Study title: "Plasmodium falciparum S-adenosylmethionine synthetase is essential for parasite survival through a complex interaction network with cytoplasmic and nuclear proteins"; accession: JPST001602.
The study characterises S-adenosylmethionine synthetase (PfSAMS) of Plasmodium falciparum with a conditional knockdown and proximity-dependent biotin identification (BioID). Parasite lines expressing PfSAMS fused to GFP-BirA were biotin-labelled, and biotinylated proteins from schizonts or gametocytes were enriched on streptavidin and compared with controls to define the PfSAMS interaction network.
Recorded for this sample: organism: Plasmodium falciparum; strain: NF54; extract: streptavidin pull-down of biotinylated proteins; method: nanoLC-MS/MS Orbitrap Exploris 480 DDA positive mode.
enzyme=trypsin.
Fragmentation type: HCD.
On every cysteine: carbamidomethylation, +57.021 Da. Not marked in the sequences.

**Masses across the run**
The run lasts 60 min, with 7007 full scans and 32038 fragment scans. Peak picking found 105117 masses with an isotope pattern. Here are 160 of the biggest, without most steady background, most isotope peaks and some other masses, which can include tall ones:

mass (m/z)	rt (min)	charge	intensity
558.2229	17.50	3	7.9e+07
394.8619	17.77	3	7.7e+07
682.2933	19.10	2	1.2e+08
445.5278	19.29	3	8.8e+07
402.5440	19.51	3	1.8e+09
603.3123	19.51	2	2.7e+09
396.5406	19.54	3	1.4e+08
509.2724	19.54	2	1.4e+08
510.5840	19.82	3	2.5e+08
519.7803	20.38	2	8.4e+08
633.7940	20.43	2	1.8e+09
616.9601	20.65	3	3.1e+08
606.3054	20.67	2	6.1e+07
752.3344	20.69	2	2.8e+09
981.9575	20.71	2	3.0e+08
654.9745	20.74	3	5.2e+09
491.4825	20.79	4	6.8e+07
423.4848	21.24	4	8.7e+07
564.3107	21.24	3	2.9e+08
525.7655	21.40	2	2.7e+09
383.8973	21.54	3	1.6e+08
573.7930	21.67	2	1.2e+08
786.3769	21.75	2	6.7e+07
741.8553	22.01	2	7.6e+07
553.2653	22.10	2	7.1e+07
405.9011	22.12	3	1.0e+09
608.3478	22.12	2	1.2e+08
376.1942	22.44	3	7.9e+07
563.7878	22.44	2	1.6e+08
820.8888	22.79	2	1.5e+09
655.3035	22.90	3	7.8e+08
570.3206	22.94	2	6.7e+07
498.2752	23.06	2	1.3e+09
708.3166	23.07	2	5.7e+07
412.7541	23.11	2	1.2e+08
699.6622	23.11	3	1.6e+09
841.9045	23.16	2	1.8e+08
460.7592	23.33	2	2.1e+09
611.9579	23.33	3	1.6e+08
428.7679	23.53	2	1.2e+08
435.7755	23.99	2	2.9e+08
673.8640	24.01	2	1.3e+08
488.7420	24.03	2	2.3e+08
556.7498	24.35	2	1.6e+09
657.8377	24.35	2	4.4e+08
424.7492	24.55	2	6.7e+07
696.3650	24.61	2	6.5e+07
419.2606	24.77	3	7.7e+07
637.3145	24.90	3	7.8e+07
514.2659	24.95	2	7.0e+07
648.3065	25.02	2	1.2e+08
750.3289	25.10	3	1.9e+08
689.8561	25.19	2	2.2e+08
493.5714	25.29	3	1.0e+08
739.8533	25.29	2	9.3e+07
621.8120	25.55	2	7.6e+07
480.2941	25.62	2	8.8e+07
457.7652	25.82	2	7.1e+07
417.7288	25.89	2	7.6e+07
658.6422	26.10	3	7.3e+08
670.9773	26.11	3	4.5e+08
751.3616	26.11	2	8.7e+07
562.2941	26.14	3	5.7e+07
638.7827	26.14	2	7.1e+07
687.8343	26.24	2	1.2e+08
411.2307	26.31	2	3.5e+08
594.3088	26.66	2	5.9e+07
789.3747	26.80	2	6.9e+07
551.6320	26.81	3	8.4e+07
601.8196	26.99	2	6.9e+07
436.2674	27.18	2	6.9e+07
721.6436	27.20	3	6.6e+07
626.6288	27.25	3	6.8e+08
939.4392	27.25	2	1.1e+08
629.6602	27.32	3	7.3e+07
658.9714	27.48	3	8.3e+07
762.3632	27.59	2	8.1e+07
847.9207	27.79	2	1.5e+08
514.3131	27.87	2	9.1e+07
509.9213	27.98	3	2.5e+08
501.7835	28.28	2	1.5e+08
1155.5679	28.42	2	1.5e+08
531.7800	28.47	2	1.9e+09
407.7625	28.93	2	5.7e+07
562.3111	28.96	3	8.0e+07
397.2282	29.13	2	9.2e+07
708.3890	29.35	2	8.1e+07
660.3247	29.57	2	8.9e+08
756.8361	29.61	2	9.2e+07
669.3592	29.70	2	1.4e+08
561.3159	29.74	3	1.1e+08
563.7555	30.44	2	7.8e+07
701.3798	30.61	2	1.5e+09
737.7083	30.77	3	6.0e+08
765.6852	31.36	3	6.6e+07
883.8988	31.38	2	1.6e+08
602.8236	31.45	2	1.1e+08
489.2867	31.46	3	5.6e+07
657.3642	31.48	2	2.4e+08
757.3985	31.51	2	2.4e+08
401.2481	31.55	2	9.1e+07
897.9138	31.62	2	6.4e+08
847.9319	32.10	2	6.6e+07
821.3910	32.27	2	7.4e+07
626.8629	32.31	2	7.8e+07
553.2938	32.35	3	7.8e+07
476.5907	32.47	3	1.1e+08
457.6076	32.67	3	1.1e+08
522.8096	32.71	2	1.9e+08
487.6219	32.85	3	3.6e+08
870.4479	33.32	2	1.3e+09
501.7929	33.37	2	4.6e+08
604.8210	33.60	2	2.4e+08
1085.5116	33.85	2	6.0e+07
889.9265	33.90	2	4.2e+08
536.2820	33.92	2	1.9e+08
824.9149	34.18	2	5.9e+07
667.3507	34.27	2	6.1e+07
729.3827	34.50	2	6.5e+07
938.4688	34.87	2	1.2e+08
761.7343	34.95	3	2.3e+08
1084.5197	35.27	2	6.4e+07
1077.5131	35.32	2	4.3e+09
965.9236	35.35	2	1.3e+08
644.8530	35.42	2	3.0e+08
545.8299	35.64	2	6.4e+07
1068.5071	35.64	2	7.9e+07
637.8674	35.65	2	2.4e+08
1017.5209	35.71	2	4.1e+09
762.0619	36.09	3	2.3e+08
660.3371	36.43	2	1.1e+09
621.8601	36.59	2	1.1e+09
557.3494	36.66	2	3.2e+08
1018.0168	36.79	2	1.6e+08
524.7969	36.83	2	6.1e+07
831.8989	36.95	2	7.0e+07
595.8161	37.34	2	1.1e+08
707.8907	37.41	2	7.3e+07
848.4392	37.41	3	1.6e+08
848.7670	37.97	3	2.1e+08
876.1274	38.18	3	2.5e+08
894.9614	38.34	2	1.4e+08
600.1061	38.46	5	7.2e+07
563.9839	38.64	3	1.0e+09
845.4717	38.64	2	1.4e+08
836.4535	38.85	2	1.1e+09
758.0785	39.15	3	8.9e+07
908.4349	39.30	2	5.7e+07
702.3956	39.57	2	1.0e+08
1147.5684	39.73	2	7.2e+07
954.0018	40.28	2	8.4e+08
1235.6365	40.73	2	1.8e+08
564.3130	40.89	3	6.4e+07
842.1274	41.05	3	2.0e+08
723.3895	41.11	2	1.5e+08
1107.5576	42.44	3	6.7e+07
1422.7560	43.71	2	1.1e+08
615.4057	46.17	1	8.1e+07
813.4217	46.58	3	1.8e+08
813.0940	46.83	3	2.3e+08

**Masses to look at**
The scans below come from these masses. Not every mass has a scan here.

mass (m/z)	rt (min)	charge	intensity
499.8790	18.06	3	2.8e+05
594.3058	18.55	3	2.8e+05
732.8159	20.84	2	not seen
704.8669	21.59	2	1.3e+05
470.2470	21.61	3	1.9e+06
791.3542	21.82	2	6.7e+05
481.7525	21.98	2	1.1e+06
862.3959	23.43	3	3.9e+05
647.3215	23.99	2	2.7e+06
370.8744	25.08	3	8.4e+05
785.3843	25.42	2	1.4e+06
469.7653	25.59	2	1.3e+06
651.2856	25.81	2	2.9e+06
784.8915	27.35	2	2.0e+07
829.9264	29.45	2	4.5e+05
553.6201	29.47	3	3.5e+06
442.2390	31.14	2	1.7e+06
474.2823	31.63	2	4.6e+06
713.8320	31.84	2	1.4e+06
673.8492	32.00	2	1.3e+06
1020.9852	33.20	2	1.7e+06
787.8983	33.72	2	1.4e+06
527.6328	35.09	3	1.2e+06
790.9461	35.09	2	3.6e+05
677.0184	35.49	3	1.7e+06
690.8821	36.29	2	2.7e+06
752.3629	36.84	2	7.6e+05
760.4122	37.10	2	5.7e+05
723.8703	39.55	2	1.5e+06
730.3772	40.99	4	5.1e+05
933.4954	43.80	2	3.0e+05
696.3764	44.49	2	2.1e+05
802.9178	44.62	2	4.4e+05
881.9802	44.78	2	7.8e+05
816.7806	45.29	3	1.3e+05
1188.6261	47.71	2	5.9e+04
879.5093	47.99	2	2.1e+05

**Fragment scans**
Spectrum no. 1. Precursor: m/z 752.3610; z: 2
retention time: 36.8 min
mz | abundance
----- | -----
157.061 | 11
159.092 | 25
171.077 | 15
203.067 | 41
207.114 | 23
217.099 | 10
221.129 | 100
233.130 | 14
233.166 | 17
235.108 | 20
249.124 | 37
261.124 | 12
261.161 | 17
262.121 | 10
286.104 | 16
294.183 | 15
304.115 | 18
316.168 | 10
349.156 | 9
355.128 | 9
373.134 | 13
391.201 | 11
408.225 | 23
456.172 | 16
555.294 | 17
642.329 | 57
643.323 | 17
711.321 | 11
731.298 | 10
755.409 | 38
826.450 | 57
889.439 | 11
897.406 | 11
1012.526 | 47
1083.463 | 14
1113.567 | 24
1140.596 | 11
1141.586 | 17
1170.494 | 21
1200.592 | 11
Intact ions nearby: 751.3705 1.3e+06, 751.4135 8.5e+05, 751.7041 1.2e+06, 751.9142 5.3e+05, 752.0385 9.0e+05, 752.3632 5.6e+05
Candidate: SDTSTWAISFNFK
Chance of being right: 99%
Ion assignments:
294.183: y_2 +FK
408.225: y_3 +N
555.294: y_4 +F
642.329: y_5 +S
755.409: y_6 +I
826.450: y_7 +A
1012.526: y_8 +W
1113.567: y_9 +T
1200.592: y_10 +S
203.067: b_2 +SD
304.115: b_3 +T
391.201: y_3-NH3
286.104: b_3-H2O
373.134: b_4-H2O
731.298: b_7-H2O
207.114: internal SF-CO
217.099: internal SF-H2O
235.108: internal SF
262.121: internal FN
159.092: immonium W

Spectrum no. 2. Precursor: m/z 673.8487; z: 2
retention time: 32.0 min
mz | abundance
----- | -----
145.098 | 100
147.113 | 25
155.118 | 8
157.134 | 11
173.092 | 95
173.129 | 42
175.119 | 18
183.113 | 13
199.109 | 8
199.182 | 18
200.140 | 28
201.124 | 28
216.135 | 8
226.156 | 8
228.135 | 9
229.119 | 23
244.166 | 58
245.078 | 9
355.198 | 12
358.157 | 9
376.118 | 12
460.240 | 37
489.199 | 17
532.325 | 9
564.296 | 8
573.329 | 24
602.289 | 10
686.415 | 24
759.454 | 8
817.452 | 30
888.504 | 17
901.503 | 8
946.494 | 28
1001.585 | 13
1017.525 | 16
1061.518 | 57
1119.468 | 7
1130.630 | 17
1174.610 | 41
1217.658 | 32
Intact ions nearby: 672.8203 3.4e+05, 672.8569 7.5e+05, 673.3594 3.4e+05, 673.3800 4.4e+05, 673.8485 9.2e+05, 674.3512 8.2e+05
Candidate: TALDEMLISEPK
Chance of being right: 99%
Ion assignments:
147.113: y_1 +K
244.166: y_2 +P
460.240: y_4 +SE
573.329: y_5 +I
686.415: y_6 +L
817.452: y_7 +M
946.494: y_8 +E
1061.518: y_9 +D
1174.610: y_10 +L
173.092: b_2 +TA
226.156: y_2-H2O
355.198: y_3-H2O
145.098: a_2
173.129: internal IS-CO
183.113: internal IS-H2O
201.124: internal IS
229.119: internal LD
245.078: internal DE
376.118: internal DEM
489.199: internal LDEM

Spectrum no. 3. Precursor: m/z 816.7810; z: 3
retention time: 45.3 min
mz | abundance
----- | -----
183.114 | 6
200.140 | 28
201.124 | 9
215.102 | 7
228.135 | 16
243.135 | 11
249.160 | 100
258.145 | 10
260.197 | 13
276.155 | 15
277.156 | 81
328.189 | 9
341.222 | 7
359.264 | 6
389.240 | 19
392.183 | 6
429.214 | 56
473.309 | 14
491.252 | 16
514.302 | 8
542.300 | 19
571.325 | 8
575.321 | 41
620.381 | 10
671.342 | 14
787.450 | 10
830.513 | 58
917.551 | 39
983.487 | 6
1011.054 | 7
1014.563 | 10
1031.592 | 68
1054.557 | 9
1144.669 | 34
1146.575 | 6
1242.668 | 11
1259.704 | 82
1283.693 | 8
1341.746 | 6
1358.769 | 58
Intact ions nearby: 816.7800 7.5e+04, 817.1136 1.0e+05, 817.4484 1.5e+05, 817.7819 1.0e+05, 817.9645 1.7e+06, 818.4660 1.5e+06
Candidate: NLLSPLSNNVIHDLMPLESTLK
Chance of being right: 60%
Ion assignments:
260.197: y_2 +LK
787.450: y_7
1031.592: y_9 +LM
1011.054: y_18^2
1054.557: y_19^2 +S
228.135: b_2 +NL
341.222: b_3 +L
1014.563: y_9-NH3
620.381: b_6-H2O
200.140: a_2

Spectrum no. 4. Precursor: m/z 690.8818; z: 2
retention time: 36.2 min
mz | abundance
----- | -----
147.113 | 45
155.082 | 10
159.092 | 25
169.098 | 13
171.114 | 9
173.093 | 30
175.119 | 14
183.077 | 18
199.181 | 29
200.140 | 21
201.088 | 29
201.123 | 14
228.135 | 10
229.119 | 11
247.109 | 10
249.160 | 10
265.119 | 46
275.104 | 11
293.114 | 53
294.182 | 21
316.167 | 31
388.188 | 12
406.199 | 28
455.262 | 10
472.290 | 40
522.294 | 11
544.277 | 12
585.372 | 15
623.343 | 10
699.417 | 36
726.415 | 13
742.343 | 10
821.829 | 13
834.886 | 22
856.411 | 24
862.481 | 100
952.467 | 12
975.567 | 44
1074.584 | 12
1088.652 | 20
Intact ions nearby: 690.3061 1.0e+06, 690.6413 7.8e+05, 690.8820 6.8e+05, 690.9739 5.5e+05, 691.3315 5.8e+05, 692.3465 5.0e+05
Candidate: EYLIYNIPSLR
Chance of being right: 99%
Ion assignments:
175.119: y_1 +R
472.290: y_4 +PSL
585.372: y_5 +I
699.417: y_6 +N
862.481: y_7 +Y
975.567: y_8 +I
1088.652: y_9 +L
293.114: b_2 +EY
406.199: b_3 +L
455.262: y_4-NH3
275.104: b_2-H2O
388.188: b_3-H2O
265.119: a_2
200.140: internal NI-CO
201.123: internal SL
228.135: internal NI

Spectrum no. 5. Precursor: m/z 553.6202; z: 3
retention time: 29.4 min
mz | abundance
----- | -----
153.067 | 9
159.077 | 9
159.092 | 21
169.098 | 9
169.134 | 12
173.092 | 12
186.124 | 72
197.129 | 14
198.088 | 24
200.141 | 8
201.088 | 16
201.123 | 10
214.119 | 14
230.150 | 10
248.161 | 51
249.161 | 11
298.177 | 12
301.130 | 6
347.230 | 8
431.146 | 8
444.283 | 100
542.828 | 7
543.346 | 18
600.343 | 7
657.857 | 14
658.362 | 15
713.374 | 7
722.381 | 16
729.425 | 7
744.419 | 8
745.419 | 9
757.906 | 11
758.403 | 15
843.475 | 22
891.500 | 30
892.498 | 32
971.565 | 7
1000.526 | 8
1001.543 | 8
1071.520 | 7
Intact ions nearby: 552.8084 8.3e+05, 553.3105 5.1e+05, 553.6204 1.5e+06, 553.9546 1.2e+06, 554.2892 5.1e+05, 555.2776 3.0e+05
Candidate: GSAEDDLKNWVPVTK
Chance of being right: 99%
Ion assignments:
248.161: y_2 +TK
347.230: y_3 +V
444.283: y_4 +P
543.346: y_5 +V
729.425: y_6 +W
843.475: y_7 +N
971.565: y_8 +K
542.828: y_9^2 +L
600.343: y_10^2 +D
657.857: y_11^2 +D
722.381: y_12^2 +E
757.906: y_13^2 +A
230.150: y_2-H2O
713.374: y_12-H2O^2
198.088: b_3-H2O
159.077: internal SA
169.134: internal VP-CO
173.092: internal AE-CO
197.129: internal VP
201.088: internal AE
201.123: internal VT
298.177: internal PVT
301.130: internal NW
159.092: immonium W
658.362: y_11^2 iso1
758.403: y_13^2 iso1

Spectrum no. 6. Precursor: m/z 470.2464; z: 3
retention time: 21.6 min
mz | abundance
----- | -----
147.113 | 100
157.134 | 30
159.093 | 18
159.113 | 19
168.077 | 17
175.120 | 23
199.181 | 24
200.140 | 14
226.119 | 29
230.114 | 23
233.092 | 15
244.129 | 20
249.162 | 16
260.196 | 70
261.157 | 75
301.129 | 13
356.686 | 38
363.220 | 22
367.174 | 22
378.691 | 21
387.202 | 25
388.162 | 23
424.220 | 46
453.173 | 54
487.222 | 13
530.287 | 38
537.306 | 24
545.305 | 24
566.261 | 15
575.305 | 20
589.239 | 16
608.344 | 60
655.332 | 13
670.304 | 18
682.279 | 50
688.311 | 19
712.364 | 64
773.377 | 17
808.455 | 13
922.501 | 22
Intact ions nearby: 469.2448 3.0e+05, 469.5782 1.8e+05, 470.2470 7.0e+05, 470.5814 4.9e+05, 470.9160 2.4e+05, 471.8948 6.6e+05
Candidate: VSYHNSIALYNK
Chance of being right: 99%
Ion assignments:
147.113: y_1 +K
261.157: y_2 +N
424.220: y_3 +Y
537.306: y_4 +L
608.344: y_5 +A
808.455: y_7 +SI
922.501: y_8 +N
530.287: y_9^2 +H
655.332: y_11^2 +SY
688.311: b_6
244.129: y_2-NH3
670.304: b_6-H2O
159.113: a_2
301.129: internal YH
388.162: internal SYH

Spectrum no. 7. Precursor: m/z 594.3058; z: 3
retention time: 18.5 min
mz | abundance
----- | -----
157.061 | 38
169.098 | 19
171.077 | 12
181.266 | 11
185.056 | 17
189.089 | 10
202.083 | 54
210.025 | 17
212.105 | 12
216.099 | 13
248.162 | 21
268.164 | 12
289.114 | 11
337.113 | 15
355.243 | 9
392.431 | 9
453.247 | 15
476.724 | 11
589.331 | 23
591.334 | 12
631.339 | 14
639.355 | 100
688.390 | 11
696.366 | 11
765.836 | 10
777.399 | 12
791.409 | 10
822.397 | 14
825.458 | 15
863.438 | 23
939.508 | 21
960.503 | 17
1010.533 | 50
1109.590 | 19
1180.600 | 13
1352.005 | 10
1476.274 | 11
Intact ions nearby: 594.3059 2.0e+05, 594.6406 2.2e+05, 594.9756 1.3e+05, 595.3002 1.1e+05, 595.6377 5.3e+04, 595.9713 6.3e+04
Candidate: SNSTNPAVANHVNNLTK
Chance of being right: 99%
Ion assignments:
248.162: y_2 +TK
589.331: y_5 +NNL
688.390: y_6 +V
825.458: y_7 +H
939.508: y_8 +N
1010.533: y_9 +A
1109.590: y_10 +V
639.355: y_12^2 +PA
696.366: y_13^2 +N
202.083: b_2 +SN
289.114: b_3 +S
185.056: b_2-NH3
169.098: internal PA
212.105: internal NP
216.099: internal TN
268.164: internal PAV
453.247: internal PAVAN

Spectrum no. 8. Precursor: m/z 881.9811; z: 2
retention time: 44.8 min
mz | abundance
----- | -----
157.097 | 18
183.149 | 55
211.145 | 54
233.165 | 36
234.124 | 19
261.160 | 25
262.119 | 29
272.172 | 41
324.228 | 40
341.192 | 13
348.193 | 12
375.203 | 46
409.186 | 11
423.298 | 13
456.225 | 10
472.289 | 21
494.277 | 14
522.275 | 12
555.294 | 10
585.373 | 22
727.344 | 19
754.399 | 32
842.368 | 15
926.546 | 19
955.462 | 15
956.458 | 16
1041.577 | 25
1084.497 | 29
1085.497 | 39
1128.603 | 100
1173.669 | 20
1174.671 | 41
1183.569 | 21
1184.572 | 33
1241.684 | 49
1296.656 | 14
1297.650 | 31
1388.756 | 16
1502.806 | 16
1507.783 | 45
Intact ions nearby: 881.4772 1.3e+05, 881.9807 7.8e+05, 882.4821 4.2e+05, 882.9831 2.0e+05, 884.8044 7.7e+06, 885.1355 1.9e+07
Candidate: LFNFLSDNNILSLPR
Chance of being right: 99%
Ion assignments:
272.172: y_2 +PR
472.289: y_4 +SL
585.373: y_5 +L
926.546: y_8 +NNI
1041.577: y_9 +D
1128.603: y_10 +S
1241.684: y_11 +L
1388.756: y_12 +F
1502.806: y_13 +N
261.160: b_2 +LF
375.203: b_3 +N
522.275: b_4 +F
233.165: a_2
494.277: a_4
348.193: internal FLS
409.186: internal FNF

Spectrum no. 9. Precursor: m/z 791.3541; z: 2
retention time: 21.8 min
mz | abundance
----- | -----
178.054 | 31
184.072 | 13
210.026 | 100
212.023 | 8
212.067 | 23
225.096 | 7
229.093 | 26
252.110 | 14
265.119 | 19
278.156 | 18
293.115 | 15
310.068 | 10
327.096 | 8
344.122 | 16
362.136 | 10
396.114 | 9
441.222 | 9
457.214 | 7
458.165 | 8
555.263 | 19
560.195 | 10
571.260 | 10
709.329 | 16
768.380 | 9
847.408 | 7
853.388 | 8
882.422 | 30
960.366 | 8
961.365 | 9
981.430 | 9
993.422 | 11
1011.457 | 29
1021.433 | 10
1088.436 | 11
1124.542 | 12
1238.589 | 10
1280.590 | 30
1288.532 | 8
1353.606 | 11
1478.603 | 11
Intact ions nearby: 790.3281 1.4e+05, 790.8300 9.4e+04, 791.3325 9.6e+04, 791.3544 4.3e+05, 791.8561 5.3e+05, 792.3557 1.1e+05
Candidate: NNDNLENNVNYMK
Chance of being right: 99%
Ion assignments:
278.156: y_2 +MK
441.222: y_3 +Y
555.263: y_4 +N
768.380: y_6 +NV
882.422: y_7 +N
1011.457: y_8 +E
1124.542: y_9 +L
1238.589: y_10 +N
1353.606: y_11 +D
229.093: b_2 +NN
344.122: b_3 +D
458.165: b_4 +N
212.067: b_2-NH3
327.096: b_3-NH3

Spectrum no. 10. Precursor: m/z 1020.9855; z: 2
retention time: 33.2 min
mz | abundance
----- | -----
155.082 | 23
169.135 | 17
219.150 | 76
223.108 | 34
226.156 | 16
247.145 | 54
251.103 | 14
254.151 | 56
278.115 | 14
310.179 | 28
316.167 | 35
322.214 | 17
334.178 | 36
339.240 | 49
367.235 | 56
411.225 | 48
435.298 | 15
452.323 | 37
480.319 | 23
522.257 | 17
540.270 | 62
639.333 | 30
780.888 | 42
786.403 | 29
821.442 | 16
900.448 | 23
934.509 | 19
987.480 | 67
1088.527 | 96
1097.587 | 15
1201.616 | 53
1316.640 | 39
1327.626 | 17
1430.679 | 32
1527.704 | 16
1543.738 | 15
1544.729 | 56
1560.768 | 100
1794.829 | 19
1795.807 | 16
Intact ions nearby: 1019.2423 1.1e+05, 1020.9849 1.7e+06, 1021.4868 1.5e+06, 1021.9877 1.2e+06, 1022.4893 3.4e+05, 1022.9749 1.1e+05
Candidate: VFSYNNDLTSNFVETYK
Chance of being right: 99%
Ion assignments:
310.179: y_2 +YK
411.225: y_3 +T
540.270: y_4 +E
639.333: y_5 +V
786.403: y_6 +F
900.448: y_7 +N
987.480: y_8 +S
1088.527: y_9 +T
1201.616: y_10 +L
1316.640: y_11 +D
1430.679: y_12 +N
1544.729: y_13 +N
1794.829: y_15 +SY
247.145: b_2 +VF
334.178: b_3 +S
522.257: y_4-H2O
1527.704: y_13-NH3
316.167: b_3-H2O
219.150: a_2
223.108: internal SY-CO
251.103: internal SY
278.115: internal YN

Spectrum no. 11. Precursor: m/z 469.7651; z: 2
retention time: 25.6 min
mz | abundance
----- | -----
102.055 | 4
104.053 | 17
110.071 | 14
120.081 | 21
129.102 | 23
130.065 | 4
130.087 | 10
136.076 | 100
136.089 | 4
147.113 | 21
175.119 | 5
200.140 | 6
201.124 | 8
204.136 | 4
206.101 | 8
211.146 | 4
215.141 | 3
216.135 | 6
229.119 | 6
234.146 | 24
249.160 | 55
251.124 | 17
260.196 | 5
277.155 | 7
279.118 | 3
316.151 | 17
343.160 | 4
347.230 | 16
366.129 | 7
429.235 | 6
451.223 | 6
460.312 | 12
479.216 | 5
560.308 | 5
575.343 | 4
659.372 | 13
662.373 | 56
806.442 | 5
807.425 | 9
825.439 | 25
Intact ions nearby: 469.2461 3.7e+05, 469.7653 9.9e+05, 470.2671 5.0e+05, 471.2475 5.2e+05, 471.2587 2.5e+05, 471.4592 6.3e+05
Candidate: LYSDILSK
Chance of being right: 99%
Ion assignments:
147.113: y_1 +K
234.146: y_2 +S
347.230: y_3 +L
460.312: y_4 +I
575.343: y_5 +D
662.373: y_6 +S
825.439: y_7 +Y
277.155: b_2 +LY
479.216: b_4 +SD
129.102: y_1-H2O
130.087: y_1-NH3
216.135: y_2-H2O
807.425: y_7-H2O
249.160: a_2
451.223: a_4
201.124: internal LS
229.119: internal DI
316.151: internal SDI
366.129: internal YSD
429.235: internal SDIL
136.076: immonium Y

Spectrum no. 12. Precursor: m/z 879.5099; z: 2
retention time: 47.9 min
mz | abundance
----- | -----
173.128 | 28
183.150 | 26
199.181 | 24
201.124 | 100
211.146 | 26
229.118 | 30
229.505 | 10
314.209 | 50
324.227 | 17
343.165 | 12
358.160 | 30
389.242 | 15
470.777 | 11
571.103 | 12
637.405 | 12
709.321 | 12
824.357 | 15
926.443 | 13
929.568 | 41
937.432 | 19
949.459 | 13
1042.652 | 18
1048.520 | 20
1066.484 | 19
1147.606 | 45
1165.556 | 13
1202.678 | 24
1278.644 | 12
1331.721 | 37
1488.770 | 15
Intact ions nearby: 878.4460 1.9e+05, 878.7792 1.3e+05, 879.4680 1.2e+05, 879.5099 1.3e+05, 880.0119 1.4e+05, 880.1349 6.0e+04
Candidate: SLLIECISNIILLEK
Chance of being right: 99%
Ion assignments:
389.242: y_3 +LEK
929.568: y_8
1042.652: y_9 +I
1202.678: y_10 +C
1331.721: y_11 +E
201.124: b_2 +SL
314.209: b_3 +L
173.128: a_2

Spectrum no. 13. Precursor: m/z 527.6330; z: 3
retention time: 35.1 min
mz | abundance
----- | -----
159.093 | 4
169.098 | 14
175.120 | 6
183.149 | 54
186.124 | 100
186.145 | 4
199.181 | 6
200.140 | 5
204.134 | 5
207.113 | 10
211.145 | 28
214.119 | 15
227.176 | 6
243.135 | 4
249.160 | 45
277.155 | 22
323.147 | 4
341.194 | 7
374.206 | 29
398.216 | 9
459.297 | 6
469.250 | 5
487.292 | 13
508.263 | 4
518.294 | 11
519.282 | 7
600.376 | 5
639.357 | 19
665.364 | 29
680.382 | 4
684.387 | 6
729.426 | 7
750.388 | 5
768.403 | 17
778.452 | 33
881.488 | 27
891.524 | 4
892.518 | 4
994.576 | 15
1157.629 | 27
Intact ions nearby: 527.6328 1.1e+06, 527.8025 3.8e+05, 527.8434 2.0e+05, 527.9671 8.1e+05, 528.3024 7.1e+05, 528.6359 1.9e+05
Candidate: NVPIYILEIGAGHGK
Chance of being right: 99%
Ion assignments:
204.134: y_2 +GK
341.194: y_3 +H
398.216: y_4 +G
469.250: y_5 +A
639.357: y_7 +IG
768.403: y_8 +E
881.488: y_9 +L
994.576: y_10 +I
1157.629: y_11 +Y
684.387: y_13^2 +PI
214.119: b_2 +NV
750.388: y_8-H2O
680.382: b_13-H2O^2
186.124: a_2
183.149: internal PI-CO
199.181: internal IL-CO
211.145: internal PI
227.176: internal IL
243.135: internal LE
249.160: internal IY-CO
277.155: internal IY
323.147: internal GAGH
374.206: internal PIY
487.292: internal PIYI
519.282: internal YILE
600.376: internal PIYIL

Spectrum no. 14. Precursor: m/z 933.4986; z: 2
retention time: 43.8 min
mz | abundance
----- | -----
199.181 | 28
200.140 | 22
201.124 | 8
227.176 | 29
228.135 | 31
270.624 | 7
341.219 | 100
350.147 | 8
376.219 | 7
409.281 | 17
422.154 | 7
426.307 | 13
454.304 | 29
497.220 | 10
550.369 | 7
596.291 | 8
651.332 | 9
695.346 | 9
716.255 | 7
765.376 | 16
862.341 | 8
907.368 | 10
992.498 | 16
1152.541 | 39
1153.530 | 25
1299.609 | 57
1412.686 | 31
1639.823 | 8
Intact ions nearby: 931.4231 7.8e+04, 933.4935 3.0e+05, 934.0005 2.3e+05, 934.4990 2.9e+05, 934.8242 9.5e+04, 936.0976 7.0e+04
Candidate: ILNLLFCNINEEFVK
Chance of being right: 99%
Ion assignments:
651.332: y_5
765.376: y_6 +N
992.498: y_8 +NI
1152.541: y_9 +C
1299.609: y_10 +F
1412.686: y_11 +L
1639.823: y_13 +NL
227.176: b_2 +IL
341.219: b_3 +N
454.304: b_4 +L
376.219: y_3-NH3
550.369: b_5-NH3
199.181: a_2
426.307: a_4
200.140: internal LN-CO
228.135: internal LN

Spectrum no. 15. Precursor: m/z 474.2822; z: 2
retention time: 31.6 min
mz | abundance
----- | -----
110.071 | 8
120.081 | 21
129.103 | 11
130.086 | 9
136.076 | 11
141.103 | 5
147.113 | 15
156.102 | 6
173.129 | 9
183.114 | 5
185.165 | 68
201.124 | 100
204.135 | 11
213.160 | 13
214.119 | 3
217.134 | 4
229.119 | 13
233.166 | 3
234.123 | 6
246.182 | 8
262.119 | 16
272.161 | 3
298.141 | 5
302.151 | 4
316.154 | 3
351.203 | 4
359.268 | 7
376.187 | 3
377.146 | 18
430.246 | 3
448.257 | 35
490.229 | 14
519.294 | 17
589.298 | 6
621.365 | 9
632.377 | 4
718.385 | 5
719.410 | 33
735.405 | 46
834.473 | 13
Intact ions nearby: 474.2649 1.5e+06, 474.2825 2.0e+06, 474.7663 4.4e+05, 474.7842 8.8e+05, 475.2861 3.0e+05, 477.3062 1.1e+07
Candidate: LVNFDLVK
Chance of being right: 99%
Ion assignments:
147.113: y_1 +K
246.182: y_2 +V
359.268: y_3 +L
621.365: y_5 +FD
735.405: y_6 +N
834.473: y_7 +V
213.160: b_2 +LV
589.298: b_5 +NFD
129.103: y_1-H2O
130.086: y_1-NH3
718.385: y_6-NH3
185.165: a_2
376.187: internal FDL
377.146: internal NFD
490.229: internal NFDL
120.081: immonium F
Looks chimeric with: DISLAPFGK (2+, m/z 474.26): y_2 204.135, b_2 229.119, y_3 351.203, y_4 448.257, y_5 519.294, y_6 632.377, y_7 719.410

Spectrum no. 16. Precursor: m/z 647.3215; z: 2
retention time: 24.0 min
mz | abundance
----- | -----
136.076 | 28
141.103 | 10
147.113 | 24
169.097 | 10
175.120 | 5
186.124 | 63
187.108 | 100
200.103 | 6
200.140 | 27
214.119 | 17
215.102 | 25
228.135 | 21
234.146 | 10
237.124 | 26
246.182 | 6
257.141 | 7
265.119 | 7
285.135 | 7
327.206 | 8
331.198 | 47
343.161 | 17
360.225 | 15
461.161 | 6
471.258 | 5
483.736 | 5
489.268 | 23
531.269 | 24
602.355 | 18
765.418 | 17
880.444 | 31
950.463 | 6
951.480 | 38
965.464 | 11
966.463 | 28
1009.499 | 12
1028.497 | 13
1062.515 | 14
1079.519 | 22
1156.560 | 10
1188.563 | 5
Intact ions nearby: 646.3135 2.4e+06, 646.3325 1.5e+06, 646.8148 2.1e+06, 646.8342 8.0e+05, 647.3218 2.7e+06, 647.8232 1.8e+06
Candidate: DVQADYIENVK
Chance of being right: 99%
Ion assignments:
147.113: y_1 +K
246.182: y_2 +V
360.225: y_3 +N
489.268: y_4 +E
602.355: y_5 +I
765.418: y_6 +Y
880.444: y_7 +D
951.480: y_8 +A
215.102: b_2 +DV
343.161: b_3 +Q
471.258: y_4-H2O
1062.515: y_9-NH3
531.269: y_9-H2O^2
187.108: a_2
186.124: internal NV-CO
200.103: internal QA
200.140: internal VQ-CO
214.119: internal NV
228.135: internal VQ
136.076: immonium Y

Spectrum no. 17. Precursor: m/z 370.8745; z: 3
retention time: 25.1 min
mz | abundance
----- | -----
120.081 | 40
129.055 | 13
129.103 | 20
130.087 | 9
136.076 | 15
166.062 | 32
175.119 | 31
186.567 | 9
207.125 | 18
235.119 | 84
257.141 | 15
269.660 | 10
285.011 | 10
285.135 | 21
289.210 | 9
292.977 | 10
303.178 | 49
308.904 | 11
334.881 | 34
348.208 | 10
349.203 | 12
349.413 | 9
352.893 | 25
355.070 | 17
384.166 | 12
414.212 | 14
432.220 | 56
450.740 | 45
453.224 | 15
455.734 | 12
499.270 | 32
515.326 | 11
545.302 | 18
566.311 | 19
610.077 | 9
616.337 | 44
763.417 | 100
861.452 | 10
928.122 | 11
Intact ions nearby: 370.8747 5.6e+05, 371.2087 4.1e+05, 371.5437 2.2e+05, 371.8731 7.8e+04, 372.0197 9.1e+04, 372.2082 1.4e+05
Candidate: LPHFAIEQR
Chance of being right: 99%
Ion assignments:
175.119: y_1 +R
303.178: y_2 +Q
432.220: y_3 +E
545.302: y_4 +I
616.337: y_5 +A
763.417: y_6 +F
450.740: y_7^2 +H
499.270: y_8^2 +P
348.208: b_3 +LPH
566.311: b_5 +FA
414.212: y_3-H2O
207.125: internal PH-CO
235.119: internal PH
257.141: internal HF-CO
285.135: internal HF
453.224: internal PHFA
120.081: immonium F

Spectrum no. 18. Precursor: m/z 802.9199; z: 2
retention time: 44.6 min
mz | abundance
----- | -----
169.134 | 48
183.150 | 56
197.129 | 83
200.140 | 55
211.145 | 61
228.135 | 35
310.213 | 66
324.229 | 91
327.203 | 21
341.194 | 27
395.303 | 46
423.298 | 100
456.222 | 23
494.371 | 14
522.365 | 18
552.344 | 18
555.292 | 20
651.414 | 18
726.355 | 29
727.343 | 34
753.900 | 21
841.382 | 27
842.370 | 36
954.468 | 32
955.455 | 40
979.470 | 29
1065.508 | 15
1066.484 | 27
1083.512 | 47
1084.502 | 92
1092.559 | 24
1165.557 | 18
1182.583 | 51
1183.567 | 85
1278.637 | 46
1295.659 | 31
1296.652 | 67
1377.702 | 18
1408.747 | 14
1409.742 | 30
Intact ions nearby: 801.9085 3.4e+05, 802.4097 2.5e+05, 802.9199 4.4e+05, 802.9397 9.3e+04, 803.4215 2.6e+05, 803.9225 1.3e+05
Candidate: NIVWISDMILMNR
Chance of being right: 90%
Ion assignments:
979.470: y_8
1092.559: y_9 +I
1278.637: y_10 +W
1377.702: y_11 +V
228.135: b_2 +NI
327.203: b_3 +V
200.140: a_2

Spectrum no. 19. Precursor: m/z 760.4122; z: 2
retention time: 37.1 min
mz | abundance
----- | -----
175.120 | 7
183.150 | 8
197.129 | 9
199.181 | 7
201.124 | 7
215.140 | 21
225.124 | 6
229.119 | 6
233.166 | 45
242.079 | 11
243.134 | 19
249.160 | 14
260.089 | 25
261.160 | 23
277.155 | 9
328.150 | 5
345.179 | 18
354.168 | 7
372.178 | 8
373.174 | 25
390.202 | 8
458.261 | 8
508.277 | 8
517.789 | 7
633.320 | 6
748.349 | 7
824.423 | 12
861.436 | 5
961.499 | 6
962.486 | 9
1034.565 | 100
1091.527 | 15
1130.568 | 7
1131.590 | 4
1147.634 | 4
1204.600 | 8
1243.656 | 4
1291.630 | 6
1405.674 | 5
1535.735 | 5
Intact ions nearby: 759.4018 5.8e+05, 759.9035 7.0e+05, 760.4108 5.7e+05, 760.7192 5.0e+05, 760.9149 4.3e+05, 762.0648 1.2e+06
Candidate: GSDLIPLSSQFSLR
Chance of being right: 90%
Ion assignments:
175.120: y_1 +R
824.423: y_7
1034.565: y_9 +PL
517.789: y_9^2
260.089: b_3 +GSD
373.174: b_4 +L
242.079: b_3-H2O
345.179: a_4
Looks chimeric with: FLEIEIENSIETLDEDKNK (3+, m/z 760.39): b_2 261.160, b_3 390.202, y_5 633.320, y_6 748.349, y_7 861.436, y_8 962.486, y_9 1091.527

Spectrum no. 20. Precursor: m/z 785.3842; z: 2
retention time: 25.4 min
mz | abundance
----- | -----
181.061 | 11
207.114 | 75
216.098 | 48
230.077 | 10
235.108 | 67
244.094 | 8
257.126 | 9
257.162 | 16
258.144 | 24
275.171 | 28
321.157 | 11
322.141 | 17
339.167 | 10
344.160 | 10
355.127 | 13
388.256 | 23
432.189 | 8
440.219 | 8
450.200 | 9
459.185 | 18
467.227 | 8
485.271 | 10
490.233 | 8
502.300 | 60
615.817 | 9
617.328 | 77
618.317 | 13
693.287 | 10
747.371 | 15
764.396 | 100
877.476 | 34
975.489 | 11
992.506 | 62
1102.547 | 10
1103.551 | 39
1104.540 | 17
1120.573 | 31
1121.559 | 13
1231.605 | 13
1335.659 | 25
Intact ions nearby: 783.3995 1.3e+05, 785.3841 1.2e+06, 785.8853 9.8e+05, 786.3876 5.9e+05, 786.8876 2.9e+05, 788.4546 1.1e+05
Candidate: YASQQDIFN(deam)NLQK
Chance of being right: 90%
Alternatives: YASQQDIFNN(deam)LQK, probability 5%
Same sequence; the site is what is uncertain.
Ion assignments, taking the likeliest candidate:
275.171: y_2 +QK
388.256: y_3 +L
502.300: y_4 +N
617.328: y_5 +N(deam)
764.396: y_6 +F
877.476: y_7 +I
992.506: y_8 +D
1120.573: y_9 +Q
1335.659: y_11 +SQ
235.108: b_2 +YA
322.141: b_3 +S
450.200: b_4 +Q
693.287: b_6 +QD
257.162: y_2-H2O
258.144: y_2-NH3
485.271: y_4-NH3
747.371: y_6-NH3
975.489: y_8-NH3
1102.547: y_9-H2O
1231.605: y_10-NH3
615.817: y_10-H2O^2
432.189: b_4-H2O
207.114: a_2
216.098: internal SQ
230.077: internal N(deam)N
244.094: internal QD
257.126: internal QQ
344.160: internal SQQ
459.185: internal SQQD
490.233: internal IFN(deam)N

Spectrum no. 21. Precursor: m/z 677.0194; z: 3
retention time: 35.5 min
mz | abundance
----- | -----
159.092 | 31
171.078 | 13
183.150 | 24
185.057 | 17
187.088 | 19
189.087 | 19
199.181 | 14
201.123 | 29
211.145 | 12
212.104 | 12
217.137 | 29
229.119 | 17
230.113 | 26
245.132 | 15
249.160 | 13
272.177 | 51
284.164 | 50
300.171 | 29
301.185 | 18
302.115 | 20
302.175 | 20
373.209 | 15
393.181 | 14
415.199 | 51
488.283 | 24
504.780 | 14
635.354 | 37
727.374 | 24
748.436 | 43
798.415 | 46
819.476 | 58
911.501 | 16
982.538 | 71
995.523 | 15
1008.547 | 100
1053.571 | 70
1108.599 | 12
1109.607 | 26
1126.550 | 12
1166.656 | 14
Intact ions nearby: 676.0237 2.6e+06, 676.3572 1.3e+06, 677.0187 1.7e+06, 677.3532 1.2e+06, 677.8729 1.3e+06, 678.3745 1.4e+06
Candidate: LWDIYTQTPIATLNDHK
Chance of being right: 90%
Ion assignments:
727.374: y_6
798.415: y_7 +A
911.501: y_8 +I
1008.547: y_9 +P
504.780: y_9^2
1109.607: y_10 +T
300.171: b_2 +LW
415.199: b_3 +D
272.177: a_2
393.181: internal YTQ
159.092: immonium W
Looks chimeric with: TSIAYALFGGVQK (2+, m/z 677.87): b_2 189.087, b_4 373.209, y_5 488.283, y_6 635.354, y_7 748.436, y_8 819.476, y_9 982.538, y_10 1053.571, y_11 1166.656

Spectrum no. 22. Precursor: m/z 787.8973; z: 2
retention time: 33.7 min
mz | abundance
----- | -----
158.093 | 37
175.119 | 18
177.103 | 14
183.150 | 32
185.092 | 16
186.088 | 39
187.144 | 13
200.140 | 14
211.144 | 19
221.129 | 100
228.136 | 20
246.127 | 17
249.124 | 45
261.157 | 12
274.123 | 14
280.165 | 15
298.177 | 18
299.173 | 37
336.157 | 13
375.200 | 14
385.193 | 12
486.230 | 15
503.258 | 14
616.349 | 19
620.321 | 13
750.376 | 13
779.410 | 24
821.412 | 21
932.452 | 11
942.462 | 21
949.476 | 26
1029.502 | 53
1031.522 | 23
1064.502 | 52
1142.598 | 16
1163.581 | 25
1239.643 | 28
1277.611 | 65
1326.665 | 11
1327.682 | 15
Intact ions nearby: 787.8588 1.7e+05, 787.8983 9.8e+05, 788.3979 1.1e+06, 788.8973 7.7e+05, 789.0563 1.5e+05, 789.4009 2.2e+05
Candidate: TFSPLSYYIQNNK
Chance of being right: 99%
Ion assignments:
261.157: y_2 +NK
375.200: y_3 +N
503.258: y_4 +Q
616.349: y_5 +I
779.410: y_6 +Y
942.462: y_7 +Y
1029.502: y_8 +S
1142.598: y_9 +L
1239.643: y_10 +P
620.321: y_10^2
1326.665: y_11 +S
249.124: b_2 +TF
336.157: b_3 +S
486.230: y_4-NH3
221.129: a_2
183.150: internal PL-CO
185.092: internal SP
211.144: internal PL
280.165: internal SPL-H2O
298.177: internal SPL

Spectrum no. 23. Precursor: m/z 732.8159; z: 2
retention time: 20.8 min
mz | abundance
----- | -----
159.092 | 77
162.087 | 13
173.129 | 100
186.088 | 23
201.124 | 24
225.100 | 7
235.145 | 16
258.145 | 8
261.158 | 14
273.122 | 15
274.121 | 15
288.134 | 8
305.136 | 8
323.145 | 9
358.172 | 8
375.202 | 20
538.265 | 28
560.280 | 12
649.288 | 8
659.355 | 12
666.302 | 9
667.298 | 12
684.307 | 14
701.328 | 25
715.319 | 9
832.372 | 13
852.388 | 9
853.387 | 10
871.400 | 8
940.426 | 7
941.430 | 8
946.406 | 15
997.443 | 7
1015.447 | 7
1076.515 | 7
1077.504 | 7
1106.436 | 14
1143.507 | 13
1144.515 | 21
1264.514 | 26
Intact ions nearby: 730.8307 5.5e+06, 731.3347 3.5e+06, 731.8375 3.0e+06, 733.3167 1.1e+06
Candidate: SLGTCNMYYNNK
Chance of being right: 99%
Ion assignments:
261.158: y_2 +NK
375.202: y_3 +N
538.265: y_4 +Y
701.328: y_5 +Y
832.372: y_6 +M
946.406: y_7 +N
1106.436: y_8 +C
1264.514: y_10 +GT
201.124: b_2 +SL
258.145: b_3 +G
358.172: y_3-NH3
684.307: y_5-NH3
173.129: a_2

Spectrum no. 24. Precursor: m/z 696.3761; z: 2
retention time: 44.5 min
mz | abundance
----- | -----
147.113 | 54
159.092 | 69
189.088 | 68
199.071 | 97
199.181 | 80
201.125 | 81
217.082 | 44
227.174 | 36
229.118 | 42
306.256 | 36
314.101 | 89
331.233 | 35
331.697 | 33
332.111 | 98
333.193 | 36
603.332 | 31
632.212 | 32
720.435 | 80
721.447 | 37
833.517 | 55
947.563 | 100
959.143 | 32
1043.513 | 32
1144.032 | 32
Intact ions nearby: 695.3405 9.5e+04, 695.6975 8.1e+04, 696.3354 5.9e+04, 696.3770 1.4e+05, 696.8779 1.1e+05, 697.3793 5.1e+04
Candidate: DTDLNLFLEALK
Chance of being right: 99%
Ion assignments:
147.113: y_1 +K
331.233: y_3 +AL
720.435: y_6 +FLE
833.517: y_7 +L
947.563: y_8 +N
217.082: b_2 +DT
332.111: b_3 +D
199.071: b_2-H2O
314.101: b_3-H2O
1043.513: b_9-H2O
189.088: a_2
201.125: internal DL-CO
229.118: internal DL

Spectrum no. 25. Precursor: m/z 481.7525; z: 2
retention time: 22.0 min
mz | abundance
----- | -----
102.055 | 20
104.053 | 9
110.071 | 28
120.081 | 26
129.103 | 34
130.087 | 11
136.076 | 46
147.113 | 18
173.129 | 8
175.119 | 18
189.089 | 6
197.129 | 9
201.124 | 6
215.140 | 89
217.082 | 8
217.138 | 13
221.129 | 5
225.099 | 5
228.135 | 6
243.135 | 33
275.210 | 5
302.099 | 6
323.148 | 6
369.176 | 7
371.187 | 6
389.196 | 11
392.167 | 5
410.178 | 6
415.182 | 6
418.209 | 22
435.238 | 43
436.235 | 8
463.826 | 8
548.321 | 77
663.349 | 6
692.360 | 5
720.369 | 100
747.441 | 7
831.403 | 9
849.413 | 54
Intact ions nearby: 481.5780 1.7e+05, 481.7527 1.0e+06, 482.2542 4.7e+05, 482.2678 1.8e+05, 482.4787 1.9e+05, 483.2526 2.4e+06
Candidate: LEGDIPYR
Chance of being right: 99%
Ion assignments:
175.119: y_1 +R
435.238: y_3 +PY
548.321: y_4 +I
663.349: y_5 +D
720.369: y_6 +G
849.413: y_7 +E
243.135: b_2 +LE
415.182: b_4 +GD
418.209: y_3-NH3
831.403: y_7-H2O
215.140: a_2
302.099: internal EGD
102.055: immonium E
136.076: immonium Y

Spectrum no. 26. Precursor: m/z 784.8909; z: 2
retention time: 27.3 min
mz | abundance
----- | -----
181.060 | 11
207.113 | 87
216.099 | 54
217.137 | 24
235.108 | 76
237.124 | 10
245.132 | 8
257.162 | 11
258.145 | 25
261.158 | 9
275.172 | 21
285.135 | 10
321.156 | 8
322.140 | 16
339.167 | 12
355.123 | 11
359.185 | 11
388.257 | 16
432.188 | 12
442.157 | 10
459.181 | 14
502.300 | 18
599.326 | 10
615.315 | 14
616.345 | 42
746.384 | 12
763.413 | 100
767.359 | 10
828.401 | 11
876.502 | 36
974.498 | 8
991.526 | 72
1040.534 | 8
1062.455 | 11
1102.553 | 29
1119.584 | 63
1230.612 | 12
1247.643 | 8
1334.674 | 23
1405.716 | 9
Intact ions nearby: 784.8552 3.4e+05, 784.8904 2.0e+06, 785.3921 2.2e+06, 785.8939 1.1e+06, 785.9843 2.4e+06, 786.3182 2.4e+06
Compared with scan 20, the neutral mass is about 0.99 Da lighter. Shared peaks include scan 20's b_2, b_3, y_2, y_3 and y_4. Moved by the same mass: that scan's y_5 to 616.345, y_6 to 763.413, y_7 to 876.502, y_8 to 991.526, y_9 to 1119.584.
Candidate: YASQQDIFNNLQK
Chance of being right: 99%
Ion assignments:
275.172: y_2 +QK
388.257: y_3 +L
502.300: y_4 +N
616.345: y_5 +N
763.413: y_6 +F
876.502: y_7 +I
991.526: y_8 +D
1119.584: y_9 +Q
1247.643: y_10 +Q
1334.674: y_11 +S
1405.716: y_12 +A
235.108: b_2 +YA
322.140: b_3 +S
257.162: y_2-H2O
258.145: y_2-NH3
746.384: y_6-NH3
974.498: y_8-NH3
1102.553: y_9-NH3
1230.612: y_10-NH3
615.315: y_10-H2O^2
432.188: b_4-H2O
207.113: a_2
216.099: internal SQ

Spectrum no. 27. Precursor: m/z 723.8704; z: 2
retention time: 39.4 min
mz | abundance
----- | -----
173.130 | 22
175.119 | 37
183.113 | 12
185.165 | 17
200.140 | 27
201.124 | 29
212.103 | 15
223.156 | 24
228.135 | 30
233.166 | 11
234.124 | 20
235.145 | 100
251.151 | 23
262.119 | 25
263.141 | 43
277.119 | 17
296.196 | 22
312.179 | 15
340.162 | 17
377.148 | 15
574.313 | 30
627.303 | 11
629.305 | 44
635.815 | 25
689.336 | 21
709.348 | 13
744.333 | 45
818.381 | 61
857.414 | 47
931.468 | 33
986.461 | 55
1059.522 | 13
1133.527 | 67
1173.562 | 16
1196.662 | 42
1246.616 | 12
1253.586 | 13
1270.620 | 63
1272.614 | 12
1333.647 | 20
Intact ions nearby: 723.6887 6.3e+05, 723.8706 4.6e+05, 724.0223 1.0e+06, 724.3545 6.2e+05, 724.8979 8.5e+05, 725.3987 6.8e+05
Candidate: ISIFEIDGSYFR
Chance of being right: 99%
Ion assignments:
175.119: y_1 +R
629.305: y_5
744.333: y_6 +D
857.414: y_7 +I
986.461: y_8 +E
1133.527: y_9 +F
1246.616: y_10 +I
1333.647: y_11 +S
201.124: b_2 +IS
1272.614: b_11
183.113: b_2-H2O
296.196: b_3-H2O
173.130: a_2
Looks chimeric with: YVINFDFPNQIEDYVHR (3+, m/z 723.69): b_2 263.141, y_2 312.179, y_4 574.313, y_5 689.336, y_6 818.381, y_7 931.468, y_8 1059.522, y_9 1173.562, y_10 1270.620

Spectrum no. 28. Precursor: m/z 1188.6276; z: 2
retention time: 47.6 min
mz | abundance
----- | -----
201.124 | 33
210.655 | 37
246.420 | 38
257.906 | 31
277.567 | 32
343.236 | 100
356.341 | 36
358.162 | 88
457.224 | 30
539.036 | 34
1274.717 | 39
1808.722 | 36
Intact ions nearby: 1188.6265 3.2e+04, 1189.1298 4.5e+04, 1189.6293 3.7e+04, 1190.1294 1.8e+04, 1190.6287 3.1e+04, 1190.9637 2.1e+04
Candidate: DIEVLEGM(ox)SLFAELSGNLVPVK
Chance of being right: 60%
Ion assignments:
343.236: y_3 +PVK
358.162: b_3 +DIE
457.224: b_4 +V
201.124: a_2

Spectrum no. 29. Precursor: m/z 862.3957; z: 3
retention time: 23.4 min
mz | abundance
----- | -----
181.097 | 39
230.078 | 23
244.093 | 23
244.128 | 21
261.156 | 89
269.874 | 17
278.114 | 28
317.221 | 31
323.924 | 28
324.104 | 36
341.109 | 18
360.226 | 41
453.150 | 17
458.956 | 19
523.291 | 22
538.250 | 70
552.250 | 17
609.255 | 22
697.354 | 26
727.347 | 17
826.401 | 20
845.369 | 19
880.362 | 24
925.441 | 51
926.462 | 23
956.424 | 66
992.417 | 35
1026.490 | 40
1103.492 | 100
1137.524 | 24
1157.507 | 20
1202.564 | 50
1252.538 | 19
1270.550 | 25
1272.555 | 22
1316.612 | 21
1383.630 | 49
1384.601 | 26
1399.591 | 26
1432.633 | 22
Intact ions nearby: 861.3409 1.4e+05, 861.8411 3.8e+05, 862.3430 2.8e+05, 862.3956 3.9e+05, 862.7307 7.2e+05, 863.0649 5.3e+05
Candidate: YNVNHVDNFVNDQTNNSSYVNK
Chance of being right: 99%
Ion assignments:
261.156: y_2 +NK
360.226: y_3 +V
523.291: y_4 +Y
697.354: y_6 +SS
925.441: y_8 +NN
1026.490: y_9 +T
1383.630: y_12 +NDQ
278.114: b_2 +YN
956.424: b_8
1103.492: b_9 +F
552.250: b_9^2
1202.564: b_10 +V
1316.612: b_11 +N
244.128: y_2-NH3
1137.524: y_10-NH3
1252.538: y_11-NH3
230.078: internal DN
244.093: internal DQ

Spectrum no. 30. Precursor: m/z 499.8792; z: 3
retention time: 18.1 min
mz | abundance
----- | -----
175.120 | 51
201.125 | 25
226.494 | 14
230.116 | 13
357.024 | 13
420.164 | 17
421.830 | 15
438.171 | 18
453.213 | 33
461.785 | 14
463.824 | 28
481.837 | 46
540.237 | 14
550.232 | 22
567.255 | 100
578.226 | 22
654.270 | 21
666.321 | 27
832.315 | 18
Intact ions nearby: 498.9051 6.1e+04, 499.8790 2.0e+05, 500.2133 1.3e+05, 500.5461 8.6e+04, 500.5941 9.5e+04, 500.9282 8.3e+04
Candidate: EGHNFSCVNYDR
Chance of being right: 90%
Ion assignments:
175.120: y_1 +R
453.213: y_3 +YD
567.255: y_4 +N
666.321: y_5 +V
438.171: b_4
832.315: b_7 +FSC
550.232: y_4-NH3
420.164: b_4-H2O
654.270: b_6-H2O

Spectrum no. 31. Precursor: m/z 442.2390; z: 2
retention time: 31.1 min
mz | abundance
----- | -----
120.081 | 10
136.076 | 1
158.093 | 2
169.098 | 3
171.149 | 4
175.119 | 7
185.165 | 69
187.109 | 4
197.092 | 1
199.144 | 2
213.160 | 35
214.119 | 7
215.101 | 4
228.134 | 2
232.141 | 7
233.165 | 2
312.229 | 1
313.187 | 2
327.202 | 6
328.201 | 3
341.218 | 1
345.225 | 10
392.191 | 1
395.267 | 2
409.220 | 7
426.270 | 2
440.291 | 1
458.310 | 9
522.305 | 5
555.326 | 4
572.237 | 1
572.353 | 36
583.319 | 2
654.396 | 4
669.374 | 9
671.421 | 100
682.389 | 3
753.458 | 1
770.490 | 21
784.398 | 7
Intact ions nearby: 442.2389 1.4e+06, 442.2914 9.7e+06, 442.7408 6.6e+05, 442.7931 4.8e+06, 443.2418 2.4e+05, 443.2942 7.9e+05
Candidate: VDFIFSR
Chance of being right: 90%
Ion assignments:
175.119: y_1 +R
409.220: y_3 +FS
522.305: y_4 +I
669.374: y_5 +F
784.398: y_6 +D
215.101: b_2 +VD
158.093: y_1-NH3
392.191: y_3-NH3
197.092: b_2-H2O
187.109: a_2
120.081: immonium F
Looks chimeric with: IVVNLLGR (2+, m/z 442.29): b_2 213.160, y_2 232.141, b_3 312.229, y_3 345.225, b_4 426.270, y_4 458.310, y_5 572.353, y_6 671.421, y_7 770.490

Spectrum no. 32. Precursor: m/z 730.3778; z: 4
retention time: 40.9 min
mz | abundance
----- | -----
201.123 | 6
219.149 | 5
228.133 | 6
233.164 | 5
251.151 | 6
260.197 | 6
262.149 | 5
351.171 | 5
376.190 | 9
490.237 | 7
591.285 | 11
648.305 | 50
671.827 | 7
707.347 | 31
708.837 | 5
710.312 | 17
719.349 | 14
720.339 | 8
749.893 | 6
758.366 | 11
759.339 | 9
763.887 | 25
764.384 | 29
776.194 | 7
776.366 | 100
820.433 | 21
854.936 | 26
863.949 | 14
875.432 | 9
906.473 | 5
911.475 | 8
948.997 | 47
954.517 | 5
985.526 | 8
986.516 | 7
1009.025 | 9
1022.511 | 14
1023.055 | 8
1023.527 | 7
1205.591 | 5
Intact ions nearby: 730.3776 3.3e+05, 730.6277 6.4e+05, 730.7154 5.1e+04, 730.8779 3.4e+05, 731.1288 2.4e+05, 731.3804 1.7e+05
Candidate: LTHDQDPDVALHAIISLGFVGAGTNNSR
Chance of being right: 99%
Ion assignments:
262.149: y_2 +SR
376.190: y_3 +N
490.237: y_4 +N
591.285: y_5 +T
648.305: y_6 +G
719.349: y_7 +A
776.366: y_8 +G
875.432: y_9 +V
1022.511: y_10 +F
710.312: b_6
1205.591: b_11
671.827: b_12^2 +H
707.347: b_13^2 +A
763.887: b_14^2 +I
820.433: b_15^2 +I
863.949: b_16^2 +S
948.997: b_18^2 +LG
351.171: y_7-H2O^2
758.366: y_8-H2O
759.339: y_8-NH3
854.936: b_16-H2O^2
911.475: b_17-H2O^2
201.123: internal IS
228.133: internal VGA
251.151: internal LH
764.384: b_14^2 iso1

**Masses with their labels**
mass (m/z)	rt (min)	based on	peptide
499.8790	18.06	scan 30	EGHNFSCVNYDR
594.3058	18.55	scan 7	SNSTNPAVANHVNNLTK
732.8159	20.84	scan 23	SLGTCNMYYNNK
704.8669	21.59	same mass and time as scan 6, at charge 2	VSYHNSIALYNK
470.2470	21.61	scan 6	VSYHNSIALYNK
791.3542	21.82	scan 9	NNDNLENNVNYMK
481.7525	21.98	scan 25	LEGDIPYR
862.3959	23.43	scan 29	YNVNHVDNFVNDQTNNSSYVNK
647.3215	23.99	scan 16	DVQADYIENVK
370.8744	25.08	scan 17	LPHFAIEQR
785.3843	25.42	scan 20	YASQQDIFN(deam)NLQK (site uncertain)
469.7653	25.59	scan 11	LYSDILSK
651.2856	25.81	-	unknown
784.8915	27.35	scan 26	YASQQDIFNNLQK
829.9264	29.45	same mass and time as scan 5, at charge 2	GSAEDDLKNWVPVTK
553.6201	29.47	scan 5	GSAEDDLKNWVPVTK
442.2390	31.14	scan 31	VDFIFSR
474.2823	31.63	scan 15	LVNFDLVK
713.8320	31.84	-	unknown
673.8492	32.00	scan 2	TALDEMLISEPK
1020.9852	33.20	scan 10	VFSYNNDLTSNFVETYK
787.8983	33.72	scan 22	TFSPLSYYIQNNK
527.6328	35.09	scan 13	NVPIYILEIGAGHGK
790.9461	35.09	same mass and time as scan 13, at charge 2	NVPIYILEIGAGHGK
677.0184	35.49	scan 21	LWDIYTQTPIATLNDHK
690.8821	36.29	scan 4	EYLIYNIPSLR
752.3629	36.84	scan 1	SDTSTWAISFNFK
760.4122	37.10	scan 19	GSDLIPLSSQFSLR
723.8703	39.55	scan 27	ISIFEIDGSYFR
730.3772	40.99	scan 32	LTHDQDPDVALHAIISLGFVGAGTNNSR
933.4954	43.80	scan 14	ILNLLFCNINEEFVK
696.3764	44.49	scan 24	DTDLNLFLEALK
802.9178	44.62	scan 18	NIVWISDMILMNR
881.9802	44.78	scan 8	LFNFLSDNNILSLPR
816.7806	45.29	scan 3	NLLSPLSNNVIHDLMPLESTLK (uncertain)
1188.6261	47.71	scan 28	DIEVLEGM(ox)SLFAELSGNLVPVK (uncertain)
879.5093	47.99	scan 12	SLLIECISNIILLEK